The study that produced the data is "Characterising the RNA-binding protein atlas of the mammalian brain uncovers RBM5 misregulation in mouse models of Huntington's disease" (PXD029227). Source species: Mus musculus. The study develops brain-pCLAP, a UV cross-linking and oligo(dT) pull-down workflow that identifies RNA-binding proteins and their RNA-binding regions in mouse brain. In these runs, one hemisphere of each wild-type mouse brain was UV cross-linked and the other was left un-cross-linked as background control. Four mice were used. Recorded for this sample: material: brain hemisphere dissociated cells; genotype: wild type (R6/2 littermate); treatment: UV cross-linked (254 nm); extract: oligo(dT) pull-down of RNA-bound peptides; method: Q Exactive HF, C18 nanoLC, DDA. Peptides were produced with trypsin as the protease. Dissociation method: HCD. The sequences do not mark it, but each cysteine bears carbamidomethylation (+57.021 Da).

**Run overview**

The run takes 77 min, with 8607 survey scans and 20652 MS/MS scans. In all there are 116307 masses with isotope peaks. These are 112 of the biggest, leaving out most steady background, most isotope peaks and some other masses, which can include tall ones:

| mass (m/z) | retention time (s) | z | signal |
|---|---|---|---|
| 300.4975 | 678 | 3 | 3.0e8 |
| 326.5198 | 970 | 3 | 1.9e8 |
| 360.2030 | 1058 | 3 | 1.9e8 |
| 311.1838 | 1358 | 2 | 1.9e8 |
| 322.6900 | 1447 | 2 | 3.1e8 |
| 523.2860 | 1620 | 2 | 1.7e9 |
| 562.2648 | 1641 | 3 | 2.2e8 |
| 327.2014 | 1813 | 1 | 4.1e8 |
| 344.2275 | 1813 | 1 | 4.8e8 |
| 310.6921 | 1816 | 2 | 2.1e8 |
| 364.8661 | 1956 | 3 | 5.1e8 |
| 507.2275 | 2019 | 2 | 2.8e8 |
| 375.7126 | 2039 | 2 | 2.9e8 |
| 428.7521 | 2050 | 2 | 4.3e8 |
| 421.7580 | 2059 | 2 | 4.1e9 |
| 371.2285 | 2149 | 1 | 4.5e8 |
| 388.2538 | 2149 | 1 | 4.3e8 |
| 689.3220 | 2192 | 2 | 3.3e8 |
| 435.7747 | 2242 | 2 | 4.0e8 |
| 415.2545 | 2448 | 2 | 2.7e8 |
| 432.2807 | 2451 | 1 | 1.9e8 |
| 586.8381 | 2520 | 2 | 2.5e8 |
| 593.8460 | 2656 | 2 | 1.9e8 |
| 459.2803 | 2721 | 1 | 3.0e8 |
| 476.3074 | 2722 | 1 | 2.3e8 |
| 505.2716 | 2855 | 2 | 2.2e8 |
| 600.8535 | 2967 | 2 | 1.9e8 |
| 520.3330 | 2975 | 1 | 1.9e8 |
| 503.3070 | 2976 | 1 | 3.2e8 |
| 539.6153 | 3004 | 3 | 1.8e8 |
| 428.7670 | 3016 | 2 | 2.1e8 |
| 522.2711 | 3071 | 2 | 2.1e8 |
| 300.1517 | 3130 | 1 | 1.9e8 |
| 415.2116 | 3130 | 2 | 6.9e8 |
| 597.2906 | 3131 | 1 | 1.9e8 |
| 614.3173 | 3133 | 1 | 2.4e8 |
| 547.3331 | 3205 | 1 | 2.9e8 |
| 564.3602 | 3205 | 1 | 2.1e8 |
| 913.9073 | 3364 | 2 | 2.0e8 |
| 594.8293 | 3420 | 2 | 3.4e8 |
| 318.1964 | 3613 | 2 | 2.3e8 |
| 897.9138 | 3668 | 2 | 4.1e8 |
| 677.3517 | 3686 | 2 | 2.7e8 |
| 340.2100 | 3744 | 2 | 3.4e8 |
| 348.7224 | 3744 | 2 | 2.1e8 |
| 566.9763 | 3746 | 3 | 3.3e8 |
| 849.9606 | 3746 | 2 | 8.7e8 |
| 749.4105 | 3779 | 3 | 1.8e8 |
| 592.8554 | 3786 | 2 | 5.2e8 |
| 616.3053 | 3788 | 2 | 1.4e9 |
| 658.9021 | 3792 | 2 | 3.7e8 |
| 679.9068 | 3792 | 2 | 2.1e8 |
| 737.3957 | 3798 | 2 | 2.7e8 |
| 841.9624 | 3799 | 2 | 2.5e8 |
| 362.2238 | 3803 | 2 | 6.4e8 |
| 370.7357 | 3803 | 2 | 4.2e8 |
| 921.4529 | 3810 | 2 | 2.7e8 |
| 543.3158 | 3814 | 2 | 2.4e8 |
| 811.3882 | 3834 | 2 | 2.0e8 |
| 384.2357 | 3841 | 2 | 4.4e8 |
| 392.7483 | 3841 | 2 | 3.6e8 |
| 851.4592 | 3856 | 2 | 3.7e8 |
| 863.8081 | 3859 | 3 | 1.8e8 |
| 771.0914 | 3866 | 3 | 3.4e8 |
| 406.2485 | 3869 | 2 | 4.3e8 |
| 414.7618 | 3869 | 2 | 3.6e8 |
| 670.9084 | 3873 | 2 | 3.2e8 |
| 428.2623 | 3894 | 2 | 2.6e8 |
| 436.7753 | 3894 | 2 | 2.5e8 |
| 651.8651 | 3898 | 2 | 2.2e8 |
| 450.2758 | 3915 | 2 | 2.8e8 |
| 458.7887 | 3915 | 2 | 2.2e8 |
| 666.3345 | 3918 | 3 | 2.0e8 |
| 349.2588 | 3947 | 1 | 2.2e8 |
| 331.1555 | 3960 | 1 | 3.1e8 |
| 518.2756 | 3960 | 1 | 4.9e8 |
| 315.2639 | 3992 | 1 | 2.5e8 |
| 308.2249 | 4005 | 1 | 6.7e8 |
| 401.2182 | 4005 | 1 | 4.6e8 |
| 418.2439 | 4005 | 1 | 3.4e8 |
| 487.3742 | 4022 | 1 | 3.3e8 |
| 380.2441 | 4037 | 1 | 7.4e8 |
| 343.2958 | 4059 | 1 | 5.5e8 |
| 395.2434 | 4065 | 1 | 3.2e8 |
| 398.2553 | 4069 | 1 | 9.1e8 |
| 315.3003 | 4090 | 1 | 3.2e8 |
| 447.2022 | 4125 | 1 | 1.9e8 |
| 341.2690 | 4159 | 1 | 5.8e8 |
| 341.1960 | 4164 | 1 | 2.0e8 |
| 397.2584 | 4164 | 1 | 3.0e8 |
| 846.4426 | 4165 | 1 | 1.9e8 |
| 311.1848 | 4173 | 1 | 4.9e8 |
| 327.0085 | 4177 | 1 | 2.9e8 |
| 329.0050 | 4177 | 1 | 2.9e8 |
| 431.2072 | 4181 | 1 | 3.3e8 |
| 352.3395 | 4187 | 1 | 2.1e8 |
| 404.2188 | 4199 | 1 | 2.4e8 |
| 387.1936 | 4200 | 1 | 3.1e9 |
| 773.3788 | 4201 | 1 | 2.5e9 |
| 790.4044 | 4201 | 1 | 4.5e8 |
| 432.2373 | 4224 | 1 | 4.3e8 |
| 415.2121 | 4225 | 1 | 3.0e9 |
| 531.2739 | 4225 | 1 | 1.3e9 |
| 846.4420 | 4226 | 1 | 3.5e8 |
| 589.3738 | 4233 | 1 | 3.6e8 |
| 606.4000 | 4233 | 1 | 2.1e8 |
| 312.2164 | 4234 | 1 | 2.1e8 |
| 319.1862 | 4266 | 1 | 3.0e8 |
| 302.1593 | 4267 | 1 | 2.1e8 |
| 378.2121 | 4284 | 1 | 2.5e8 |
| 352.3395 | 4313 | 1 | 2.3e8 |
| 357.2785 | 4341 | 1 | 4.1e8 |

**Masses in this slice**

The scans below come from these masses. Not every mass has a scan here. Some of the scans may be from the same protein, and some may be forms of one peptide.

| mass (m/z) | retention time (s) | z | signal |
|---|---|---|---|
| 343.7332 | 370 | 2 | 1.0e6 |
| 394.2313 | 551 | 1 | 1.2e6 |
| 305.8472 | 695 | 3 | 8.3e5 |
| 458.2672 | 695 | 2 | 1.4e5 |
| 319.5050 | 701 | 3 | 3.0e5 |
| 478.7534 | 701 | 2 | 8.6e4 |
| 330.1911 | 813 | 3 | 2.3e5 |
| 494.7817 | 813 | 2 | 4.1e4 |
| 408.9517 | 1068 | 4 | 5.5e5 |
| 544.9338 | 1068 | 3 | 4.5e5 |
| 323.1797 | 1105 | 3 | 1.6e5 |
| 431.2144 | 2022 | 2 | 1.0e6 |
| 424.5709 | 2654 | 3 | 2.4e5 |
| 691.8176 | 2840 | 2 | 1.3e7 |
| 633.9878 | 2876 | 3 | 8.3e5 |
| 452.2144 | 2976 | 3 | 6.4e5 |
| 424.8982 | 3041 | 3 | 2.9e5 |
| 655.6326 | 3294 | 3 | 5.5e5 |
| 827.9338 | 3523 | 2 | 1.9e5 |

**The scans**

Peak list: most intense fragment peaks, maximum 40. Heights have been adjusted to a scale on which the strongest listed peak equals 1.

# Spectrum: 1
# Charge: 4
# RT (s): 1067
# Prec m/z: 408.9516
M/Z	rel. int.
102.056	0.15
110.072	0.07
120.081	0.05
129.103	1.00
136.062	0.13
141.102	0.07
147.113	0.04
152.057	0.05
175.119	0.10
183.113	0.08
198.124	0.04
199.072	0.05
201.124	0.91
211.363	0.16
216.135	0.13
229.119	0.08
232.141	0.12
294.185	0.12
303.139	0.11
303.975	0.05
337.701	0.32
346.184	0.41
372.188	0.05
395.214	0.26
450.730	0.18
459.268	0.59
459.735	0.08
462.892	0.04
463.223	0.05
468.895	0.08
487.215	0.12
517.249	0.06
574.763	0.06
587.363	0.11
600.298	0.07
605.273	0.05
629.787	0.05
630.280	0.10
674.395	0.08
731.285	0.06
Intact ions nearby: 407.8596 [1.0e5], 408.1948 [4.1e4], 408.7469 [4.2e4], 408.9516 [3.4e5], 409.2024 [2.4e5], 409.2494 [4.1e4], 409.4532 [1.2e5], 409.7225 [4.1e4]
Suggested sequence: DLKQDDEDSKINGR, confident, 99%
What each peak is: y_1 +R 175.119, y_2 +G 232.141, y_3 +N 346.184, y_4 +I 459.268, y_5 +K 587.363, y_5++ 294.185, y_6 +S 674.395, y_6++ 337.701, y_7++ +D 395.214, y_8++ +E 459.735, y_9++ +D 517.249, y_10++ +D 574.763, y_12+++ +KQ 468.895, b_2 +DL 229.119, b_5 +KQD 600.298, y_8-H2O++ 450.730, y_11-H2O++ 629.787, y_11-NH3++ 630.280, a_2 201.124, int(SK-H2O) 198.124, int(SK) 216.135, int(KQD) 372.188, int(KQDD) 487.215, Imm-E 102.056

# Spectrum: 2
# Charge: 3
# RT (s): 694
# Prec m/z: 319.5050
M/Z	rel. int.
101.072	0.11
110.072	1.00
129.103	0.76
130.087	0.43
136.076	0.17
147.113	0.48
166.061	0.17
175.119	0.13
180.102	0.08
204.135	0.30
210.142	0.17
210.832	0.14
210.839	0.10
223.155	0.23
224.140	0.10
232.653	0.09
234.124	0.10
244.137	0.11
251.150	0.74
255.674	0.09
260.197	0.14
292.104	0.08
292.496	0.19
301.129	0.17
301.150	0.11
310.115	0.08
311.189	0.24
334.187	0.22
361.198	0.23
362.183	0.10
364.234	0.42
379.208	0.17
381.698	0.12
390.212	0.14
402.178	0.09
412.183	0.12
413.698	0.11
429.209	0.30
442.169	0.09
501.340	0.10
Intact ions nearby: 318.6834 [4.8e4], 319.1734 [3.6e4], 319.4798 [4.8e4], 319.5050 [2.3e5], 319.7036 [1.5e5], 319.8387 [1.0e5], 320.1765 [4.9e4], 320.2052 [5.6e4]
Suggested sequence: IHLM[Oxidation]QNGK, confident, 99%
What each peak is: y_1 +K 147.113, y_2 +G 204.135, b_2 +IH 251.150, b_3 +L 364.234, y_1-H2O 129.103, y_1-NH3 130.087, y_3-NH3 301.150, y_4-NH3 429.209, y_7-NH3++ 413.698, a_2 223.155, Imm-Q 101.072, Imm-H 110.072

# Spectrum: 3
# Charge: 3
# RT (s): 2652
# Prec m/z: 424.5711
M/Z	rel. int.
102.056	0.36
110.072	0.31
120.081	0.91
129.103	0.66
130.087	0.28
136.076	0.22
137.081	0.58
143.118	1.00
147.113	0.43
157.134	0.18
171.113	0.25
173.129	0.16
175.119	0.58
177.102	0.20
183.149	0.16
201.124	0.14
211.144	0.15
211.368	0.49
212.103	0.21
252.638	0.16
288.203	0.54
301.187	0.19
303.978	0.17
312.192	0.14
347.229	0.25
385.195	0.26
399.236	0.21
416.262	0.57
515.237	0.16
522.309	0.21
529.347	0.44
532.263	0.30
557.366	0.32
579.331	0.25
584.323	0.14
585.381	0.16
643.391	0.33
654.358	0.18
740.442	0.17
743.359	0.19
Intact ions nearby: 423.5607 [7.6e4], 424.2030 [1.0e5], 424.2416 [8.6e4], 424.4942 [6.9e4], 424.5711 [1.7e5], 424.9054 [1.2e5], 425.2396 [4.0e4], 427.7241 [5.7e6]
Suggested sequence: NNRFPNLQLR, confident, 99%
What each peak is: y_1 +R 175.119, y_2 +L 288.203, y_3 +Q 416.262, y_4 +L 529.347, y_5 +N 643.391, y_6 +P 740.442, y_8++ +RF 522.309, y_9++ +N 579.331, b_3 +NNR 385.195, b_4 +F 532.263, b_6 +PN 743.359, y_3-NH3 399.236, b_4-NH3 515.237, int(PN) 212.103, Imm-F 120.081

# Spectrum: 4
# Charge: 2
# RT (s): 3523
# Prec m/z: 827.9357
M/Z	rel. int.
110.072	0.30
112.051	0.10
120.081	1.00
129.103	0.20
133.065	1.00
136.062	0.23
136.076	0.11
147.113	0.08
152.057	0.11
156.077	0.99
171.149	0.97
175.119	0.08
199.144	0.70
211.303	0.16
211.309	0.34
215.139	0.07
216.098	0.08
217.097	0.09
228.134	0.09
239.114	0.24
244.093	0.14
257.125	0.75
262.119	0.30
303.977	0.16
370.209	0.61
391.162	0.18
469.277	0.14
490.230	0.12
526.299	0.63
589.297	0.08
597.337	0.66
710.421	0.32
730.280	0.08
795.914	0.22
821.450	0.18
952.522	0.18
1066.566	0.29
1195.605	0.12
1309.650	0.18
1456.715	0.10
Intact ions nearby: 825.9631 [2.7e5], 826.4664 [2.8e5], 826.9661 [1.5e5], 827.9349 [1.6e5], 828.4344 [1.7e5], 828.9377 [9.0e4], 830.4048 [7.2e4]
Suggested sequence: unidentified

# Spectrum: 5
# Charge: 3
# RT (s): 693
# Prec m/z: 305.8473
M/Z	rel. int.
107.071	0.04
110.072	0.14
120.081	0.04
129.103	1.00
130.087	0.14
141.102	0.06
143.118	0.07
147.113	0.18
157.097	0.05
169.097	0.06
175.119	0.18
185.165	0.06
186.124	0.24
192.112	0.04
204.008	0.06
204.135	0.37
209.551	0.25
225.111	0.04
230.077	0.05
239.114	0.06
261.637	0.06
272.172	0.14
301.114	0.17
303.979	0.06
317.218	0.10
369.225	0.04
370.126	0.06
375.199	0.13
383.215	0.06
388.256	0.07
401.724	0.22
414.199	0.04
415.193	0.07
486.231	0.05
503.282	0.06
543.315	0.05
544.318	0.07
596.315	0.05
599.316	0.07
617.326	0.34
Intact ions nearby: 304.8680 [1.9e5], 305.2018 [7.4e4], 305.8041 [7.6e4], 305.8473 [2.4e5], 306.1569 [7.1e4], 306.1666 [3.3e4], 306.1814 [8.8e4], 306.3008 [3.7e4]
Suggested sequence: IGKNDAIGK, confident, 99%
What each peak is: y_1 +K 147.113, y_2 +G 204.135, y_3 +I 317.218, y_4 +A 388.256, y_5 +D 503.282, y_6 +N 617.326, y_8++ +GK 401.724, b_6 599.316, y_1-H2O 129.103, y_1-NH3 130.087, y_2-H2O 186.124, b_3-H2O++ 141.102, a_2 143.118, int(NDA) 301.114, int(NDAI) 414.199, int(GKND) 415.193

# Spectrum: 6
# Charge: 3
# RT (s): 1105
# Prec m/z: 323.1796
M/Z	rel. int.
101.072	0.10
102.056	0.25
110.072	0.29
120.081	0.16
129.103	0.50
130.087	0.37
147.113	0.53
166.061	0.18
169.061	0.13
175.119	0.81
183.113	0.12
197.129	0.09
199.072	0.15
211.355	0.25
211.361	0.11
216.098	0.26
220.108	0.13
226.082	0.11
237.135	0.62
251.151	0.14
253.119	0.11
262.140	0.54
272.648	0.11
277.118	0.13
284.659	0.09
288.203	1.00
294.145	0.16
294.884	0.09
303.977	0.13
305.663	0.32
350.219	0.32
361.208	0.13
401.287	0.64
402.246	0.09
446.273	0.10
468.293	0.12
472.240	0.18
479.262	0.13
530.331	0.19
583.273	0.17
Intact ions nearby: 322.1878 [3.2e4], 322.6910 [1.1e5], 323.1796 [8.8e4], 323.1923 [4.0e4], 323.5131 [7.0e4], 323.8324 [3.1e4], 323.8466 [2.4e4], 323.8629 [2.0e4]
Suggested sequence: VHLEQVDK, confident, 99%
What each peak is: y_1 +K 147.113, y_2 +D 262.140, y_3 +V 361.208, b_2 +VH 237.135, b_3 +L 350.219, b_4 +E 479.262, y_1-H2O 129.103, y_1-NH3 130.087, y_4-NH3 472.240, Imm-Q 101.072, Imm-E 102.056, Imm-H 110.072

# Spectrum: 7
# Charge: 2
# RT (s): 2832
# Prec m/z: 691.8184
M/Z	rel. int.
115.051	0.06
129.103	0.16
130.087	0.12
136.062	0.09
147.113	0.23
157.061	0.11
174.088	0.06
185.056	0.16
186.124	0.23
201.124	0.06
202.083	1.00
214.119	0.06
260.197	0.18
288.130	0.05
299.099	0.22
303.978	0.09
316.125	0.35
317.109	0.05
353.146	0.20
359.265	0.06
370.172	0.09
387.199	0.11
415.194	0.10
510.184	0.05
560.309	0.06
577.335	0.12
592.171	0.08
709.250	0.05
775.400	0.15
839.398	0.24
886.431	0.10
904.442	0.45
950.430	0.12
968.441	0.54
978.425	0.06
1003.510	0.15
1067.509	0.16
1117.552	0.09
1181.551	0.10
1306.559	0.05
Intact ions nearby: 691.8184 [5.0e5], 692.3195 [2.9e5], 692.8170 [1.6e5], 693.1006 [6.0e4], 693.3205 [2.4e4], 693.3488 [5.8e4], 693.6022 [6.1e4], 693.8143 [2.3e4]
Suggested sequence: SNNVEM[Oxidation]DW[Dioxidation]VLK, probable, 90%
What each peak is: y_1 +K 147.113, y_2 +L 260.197, y_3 +V 359.265, y_4 +W[Dioxidation] 577.335, y_6 +M[Oxidation]D 839.398, y_7 +E 968.441, y_8 +V 1067.509, y_9 +N 1181.551, b_2 +SN 202.083, b_3 +N 316.125, b_4 +V 415.194, y_1-H2O 129.103, y_1-NH3 130.087, y_4-NH3 560.309, y_6-CH4SO 775.400, y_7-CH4SO 904.442, y_7-H2O 950.430, y_8-CH4SO 1003.510, y_9-CH4SO 1117.552, b_2-NH3 185.056, b_3-NH3 299.099, a_2 174.088, a_3 288.130, a_4 387.199, int(NV-CO) 186.124, int(NV) 214.119

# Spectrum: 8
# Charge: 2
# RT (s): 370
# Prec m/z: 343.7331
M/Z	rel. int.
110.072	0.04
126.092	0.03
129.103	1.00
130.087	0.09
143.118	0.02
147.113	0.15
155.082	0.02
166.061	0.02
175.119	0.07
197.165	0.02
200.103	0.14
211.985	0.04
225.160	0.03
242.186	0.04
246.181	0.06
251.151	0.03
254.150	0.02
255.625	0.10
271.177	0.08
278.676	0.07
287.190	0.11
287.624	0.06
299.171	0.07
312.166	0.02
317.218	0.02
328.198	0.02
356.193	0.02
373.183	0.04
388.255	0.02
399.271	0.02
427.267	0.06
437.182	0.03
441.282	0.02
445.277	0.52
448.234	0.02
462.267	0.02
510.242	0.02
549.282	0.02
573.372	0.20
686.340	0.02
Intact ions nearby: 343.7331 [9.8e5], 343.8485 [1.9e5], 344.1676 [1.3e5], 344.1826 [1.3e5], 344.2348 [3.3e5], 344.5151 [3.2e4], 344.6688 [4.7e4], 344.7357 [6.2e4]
Suggested sequence: LKGAAVK, confident, 99%
What each peak is: y_1 +K 147.113, y_2 +V 246.181, y_3 +A 317.218, y_4 +A 388.255, y_5 +G 445.277, y_6 +K 573.372, y_6++ 287.190, b_2 +LK 242.186, b_5 +GAA 441.282, y_1-H2O 129.103, y_1-NH3 130.087, y_6-NH3++ 278.676, b_2-NH3 225.160, int(GAA) 200.103, int(GAAV) 299.171, int(KGAA) 328.198

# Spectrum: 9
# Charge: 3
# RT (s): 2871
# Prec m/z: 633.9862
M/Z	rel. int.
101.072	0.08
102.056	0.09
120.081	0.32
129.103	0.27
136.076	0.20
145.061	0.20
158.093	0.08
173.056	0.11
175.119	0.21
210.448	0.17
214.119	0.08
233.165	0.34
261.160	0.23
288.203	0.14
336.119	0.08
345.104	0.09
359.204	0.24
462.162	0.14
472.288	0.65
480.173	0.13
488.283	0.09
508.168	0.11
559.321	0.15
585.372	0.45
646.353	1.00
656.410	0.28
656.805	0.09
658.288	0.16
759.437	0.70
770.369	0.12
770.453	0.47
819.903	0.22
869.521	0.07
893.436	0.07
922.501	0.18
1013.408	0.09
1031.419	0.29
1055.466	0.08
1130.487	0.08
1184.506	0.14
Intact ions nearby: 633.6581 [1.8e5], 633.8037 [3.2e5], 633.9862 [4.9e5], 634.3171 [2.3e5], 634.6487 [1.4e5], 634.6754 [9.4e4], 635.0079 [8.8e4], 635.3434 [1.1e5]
Suggested sequence: SGQSFHGNSEVNAILSPR, probable, 90%
What each peak is: y_1 +R 175.119, y_3 +SP 359.204, y_4 +L 472.288, y_5 +I 585.372, y_6 +A 656.410, y_7 +N 770.453, y_8 +V 869.521, b_2 +SG 145.061, b_10 1031.419, b_11 +V 1130.487, b_13++ +NA 658.288, y_1-NH3 158.093, b_10-H2O 1013.408, int(VN) 214.119, Imm-Q 101.072, Imm-E 102.056, Imm-F 120.081

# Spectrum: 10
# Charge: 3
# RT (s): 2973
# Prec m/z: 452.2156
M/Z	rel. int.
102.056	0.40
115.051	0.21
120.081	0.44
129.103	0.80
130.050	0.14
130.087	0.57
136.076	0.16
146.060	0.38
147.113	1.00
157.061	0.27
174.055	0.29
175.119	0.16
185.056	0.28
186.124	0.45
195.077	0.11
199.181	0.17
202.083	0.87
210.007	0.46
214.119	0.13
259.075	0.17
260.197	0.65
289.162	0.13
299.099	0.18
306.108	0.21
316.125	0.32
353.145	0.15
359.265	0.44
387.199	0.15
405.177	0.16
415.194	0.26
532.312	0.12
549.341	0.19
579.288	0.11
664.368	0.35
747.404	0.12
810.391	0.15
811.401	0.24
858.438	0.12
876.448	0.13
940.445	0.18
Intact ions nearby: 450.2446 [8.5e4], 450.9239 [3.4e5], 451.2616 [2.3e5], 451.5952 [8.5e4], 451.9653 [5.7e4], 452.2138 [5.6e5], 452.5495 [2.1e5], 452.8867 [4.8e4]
Compared with scan 7, this peptide measures about 28.00 Da lighter. Shared peaks include scan 7's b_2, b_3, b_4, y_1, y_2 and y_3. Shifted by that mass: scan 7's y_4 to 549.341, y_6 to 811.401, y_7 to 940.445.
Suggested sequence: SNNVEM[Oxidation]DW[Trp->Kynurenin]VLK, probable, 90%
What each peak is: y_1 +K 147.113, y_2 +L 260.197, y_3 +V 359.265, y_4 +W[Trp->Kynurenin] 549.341, y_5 +D 664.368, y_6 +M[Oxidation] 811.401, y_7 +E 940.445, b_2 +SN 202.083, b_3 +N 316.125, b_4 +V 415.194, y_1-H2O 129.103, y_1-NH3 130.087, y_4-NH3 532.312, y_6-CH4SO 747.404, y_7-CH4SO 876.448, b_2-NH3 185.056, b_3-NH3 299.099, a_4 387.199, int(NV-CO) 186.124, int(NV) 214.119, int(DW[Trp->Kynurenin]) 306.108, int(DW[Trp->Kynurenin]V) 405.177, Imm-E 102.056

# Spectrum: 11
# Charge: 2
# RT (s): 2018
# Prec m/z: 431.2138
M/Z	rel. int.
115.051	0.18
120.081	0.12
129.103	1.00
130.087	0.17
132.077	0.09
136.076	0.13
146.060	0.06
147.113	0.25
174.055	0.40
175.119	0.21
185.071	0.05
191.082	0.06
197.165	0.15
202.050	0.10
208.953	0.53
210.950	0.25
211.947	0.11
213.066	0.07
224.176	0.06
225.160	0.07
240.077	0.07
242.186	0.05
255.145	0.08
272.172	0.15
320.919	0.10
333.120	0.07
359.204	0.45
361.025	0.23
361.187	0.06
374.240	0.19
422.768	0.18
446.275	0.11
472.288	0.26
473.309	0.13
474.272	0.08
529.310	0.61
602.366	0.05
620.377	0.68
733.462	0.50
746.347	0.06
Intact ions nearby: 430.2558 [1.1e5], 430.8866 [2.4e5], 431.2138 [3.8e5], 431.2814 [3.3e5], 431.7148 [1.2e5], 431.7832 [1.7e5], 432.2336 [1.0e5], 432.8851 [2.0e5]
Suggested sequence: GGW[Dioxidation]GISPR, probable, 90%
What each peak is: y_1 +R 175.119, y_2 +P 272.172, y_3 +S 359.204, y_4 +I 472.288, y_5 +G 529.310, b_2 +GG 115.051, b_3 +W[Dioxidation] 333.120, y_2-NH3 255.145

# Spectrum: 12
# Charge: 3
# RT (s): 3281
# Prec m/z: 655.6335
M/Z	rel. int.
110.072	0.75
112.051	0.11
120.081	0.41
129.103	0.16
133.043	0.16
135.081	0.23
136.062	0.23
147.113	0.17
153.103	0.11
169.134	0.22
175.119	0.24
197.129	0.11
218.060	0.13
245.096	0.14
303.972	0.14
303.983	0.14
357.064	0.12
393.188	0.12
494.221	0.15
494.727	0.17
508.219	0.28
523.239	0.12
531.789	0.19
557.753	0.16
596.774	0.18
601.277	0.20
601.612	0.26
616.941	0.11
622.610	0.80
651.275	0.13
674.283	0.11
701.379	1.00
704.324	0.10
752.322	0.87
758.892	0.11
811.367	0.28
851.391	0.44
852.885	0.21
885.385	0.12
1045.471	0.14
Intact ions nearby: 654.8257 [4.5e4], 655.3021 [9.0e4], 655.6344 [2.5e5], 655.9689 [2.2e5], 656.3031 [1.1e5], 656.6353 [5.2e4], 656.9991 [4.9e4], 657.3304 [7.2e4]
Suggested sequence: VPM[Oxidation]NTVDFGHVTEEW[Dioxidation]R, probable, 90%
What each peak is: y_1 +R 175.119, y_2 +W[Dioxidation] 393.188, y_4 +EE 651.275, y_5 +T 752.322, y_6 +V 851.391, y_7++ +H 494.727, y_8 +G 1045.471, y_8++ 523.239, y_9++ +F 596.774, y_13++ 811.367, y_15+++ +PM[Oxidation] 622.610, b_2 +VP 197.129, b_10++ 557.753, a_2 169.134, int(PM[Oxidation]) 245.096, int(PM[Oxidation]NTVD) 674.283, Imm-H 110.072, Imm-F 120.081

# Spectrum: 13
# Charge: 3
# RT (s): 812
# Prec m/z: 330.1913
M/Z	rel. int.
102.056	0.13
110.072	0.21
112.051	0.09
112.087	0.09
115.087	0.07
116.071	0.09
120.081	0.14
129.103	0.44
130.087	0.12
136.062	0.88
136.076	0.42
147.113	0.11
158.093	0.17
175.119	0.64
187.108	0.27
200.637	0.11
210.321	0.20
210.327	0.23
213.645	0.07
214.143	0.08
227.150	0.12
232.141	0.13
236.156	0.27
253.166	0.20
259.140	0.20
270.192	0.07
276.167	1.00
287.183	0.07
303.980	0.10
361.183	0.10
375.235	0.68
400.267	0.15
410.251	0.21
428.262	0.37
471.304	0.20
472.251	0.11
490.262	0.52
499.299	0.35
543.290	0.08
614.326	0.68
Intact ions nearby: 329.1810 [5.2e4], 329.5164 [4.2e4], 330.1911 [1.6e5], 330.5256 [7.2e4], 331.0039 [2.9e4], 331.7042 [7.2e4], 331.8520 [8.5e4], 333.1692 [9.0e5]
Suggested sequence: LRGTADVTR, confident, 99%
What each peak is: y_1 +R 175.119, y_2 +T 276.167, y_3 +V 375.235, y_4 +D 490.262, b_2 +LR 270.192, b_4 +GT 428.262, b_5 +A 499.299, b_6 +D 614.326, y_1-NH3 158.093, y_2-NH3 259.140, y_4-H2O 472.251, y_5-H2O 543.290, b_2-NH3 253.166, b_4-H2O 410.251, a_4 400.267, a_5 471.304, Imm-R-NH3 112.087

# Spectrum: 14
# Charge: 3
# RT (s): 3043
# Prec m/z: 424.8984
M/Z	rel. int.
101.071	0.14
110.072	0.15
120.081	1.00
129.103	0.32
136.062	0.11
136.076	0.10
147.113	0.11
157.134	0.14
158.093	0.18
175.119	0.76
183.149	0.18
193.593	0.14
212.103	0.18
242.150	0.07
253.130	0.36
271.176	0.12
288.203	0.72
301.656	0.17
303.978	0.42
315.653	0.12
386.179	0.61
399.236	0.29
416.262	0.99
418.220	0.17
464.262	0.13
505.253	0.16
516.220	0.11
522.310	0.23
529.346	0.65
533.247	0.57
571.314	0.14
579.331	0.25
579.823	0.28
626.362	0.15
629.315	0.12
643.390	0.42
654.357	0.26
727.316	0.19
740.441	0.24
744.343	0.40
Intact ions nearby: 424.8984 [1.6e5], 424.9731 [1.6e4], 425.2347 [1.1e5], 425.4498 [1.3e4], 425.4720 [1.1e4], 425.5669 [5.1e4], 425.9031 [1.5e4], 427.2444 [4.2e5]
Compared with scan 3, this peptide measures about 0.98 Da heavier. Recurring here: that scan's y_1, y_2, y_3, y_4, y_5, y_6, y_8++ and y_9++. Moved by the same mass: that scan's b_3 to 386.179, b_4 to 533.247, b_6 to 744.343.
Suggested sequence: N[Deamidated]NRFPNLQLR, possible, 55%; or NN[Deamidated]RFPNLQLR, possible, 45%
What each peak is (first sequence): y_1 +R 175.119, y_2 +L 288.203, y_3 +Q 416.262, y_4 +L 529.346, y_5 +N 643.390, y_6 +P 740.441, y_8++ +RF 522.310, y_9++ +N 579.331, b_3 +N[Deamidated]NR 386.179, b_3++ 193.593, b_4 +F 533.247, b_5++ +P 315.653, b_6 +N 744.343, y_1-NH3 158.093, y_2-NH3 271.176, y_3-NH3 399.236, y_5-NH3 626.362, b_4-NH3 516.220, b_6-NH3 727.316, a_4 505.253, int(PN) 212.103, int(LQ) 242.150, int(NRF) 418.220, Imm-Q 101.071, Imm-F 120.081

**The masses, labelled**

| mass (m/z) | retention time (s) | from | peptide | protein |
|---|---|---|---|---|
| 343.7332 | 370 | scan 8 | LKGAAVK | Camk2a |
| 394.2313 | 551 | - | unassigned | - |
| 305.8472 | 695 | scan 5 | IGKNDAIGK | Syt1 |
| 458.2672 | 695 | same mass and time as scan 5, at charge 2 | IGKNDAIGK | Syt1 |
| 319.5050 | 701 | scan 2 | IHLM[Oxidation]QNGK | Syt1 (or a close relative) |
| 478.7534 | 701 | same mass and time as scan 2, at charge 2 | IHLM[Oxidation]QNGK | Syt1 (or a close relative) |
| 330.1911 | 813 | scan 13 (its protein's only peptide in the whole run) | LRGTADVTR | Slc2a1 (rests on one peptide) |
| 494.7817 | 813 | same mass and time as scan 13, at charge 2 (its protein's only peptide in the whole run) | LRGTADVTR | Slc2a1 (rests on one peptide) |
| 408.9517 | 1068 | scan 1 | DLKQDDEDSKINGR | Pum2 |
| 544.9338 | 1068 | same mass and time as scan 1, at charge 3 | DLKQDDEDSKINGR | Pum2 |
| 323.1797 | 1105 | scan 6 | VHLEQVDK | Unk |
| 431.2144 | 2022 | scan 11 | GGW[Dioxidation]GISPR | Ppp2ca (or a close relative) |
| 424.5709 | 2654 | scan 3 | NNRFPNLQLR | Pum2 |
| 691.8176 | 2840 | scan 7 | SNNVEM[Oxidation]DW[Dioxidation]VLK | Hnrnph1 |
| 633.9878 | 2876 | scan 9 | SGQSFHGNSEVNAILSPR | Pum2 |
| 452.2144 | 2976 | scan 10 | SNNVEM[Oxidation]DW[Trp->Kynurenin]VLK | Hnrnph1 |
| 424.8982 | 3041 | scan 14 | N[Deamidated]NRFPNLQLR (site uncertain) | Pum2 |
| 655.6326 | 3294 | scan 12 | VPM[Oxidation]NTVDFGHVTEEW[Dioxidation]R | Syt1 |
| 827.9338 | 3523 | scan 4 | unassigned | - |

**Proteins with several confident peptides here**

- Scans 1, 3, 9 and 14: 3 peptides of Pumilio homolog 2 (Pum2, Q80U58). These scans cover residues 67-84, 145-158 and 716-725 of its 1066 residues.
- Scans 2, 5 and 12: 3 peptides of Synaptotagmin-1 (Syt1, P46096). These scans cover residues 245-260, 314-321 and 367-375 of its 421 residues. 1 of the peptides could also come from a close relative.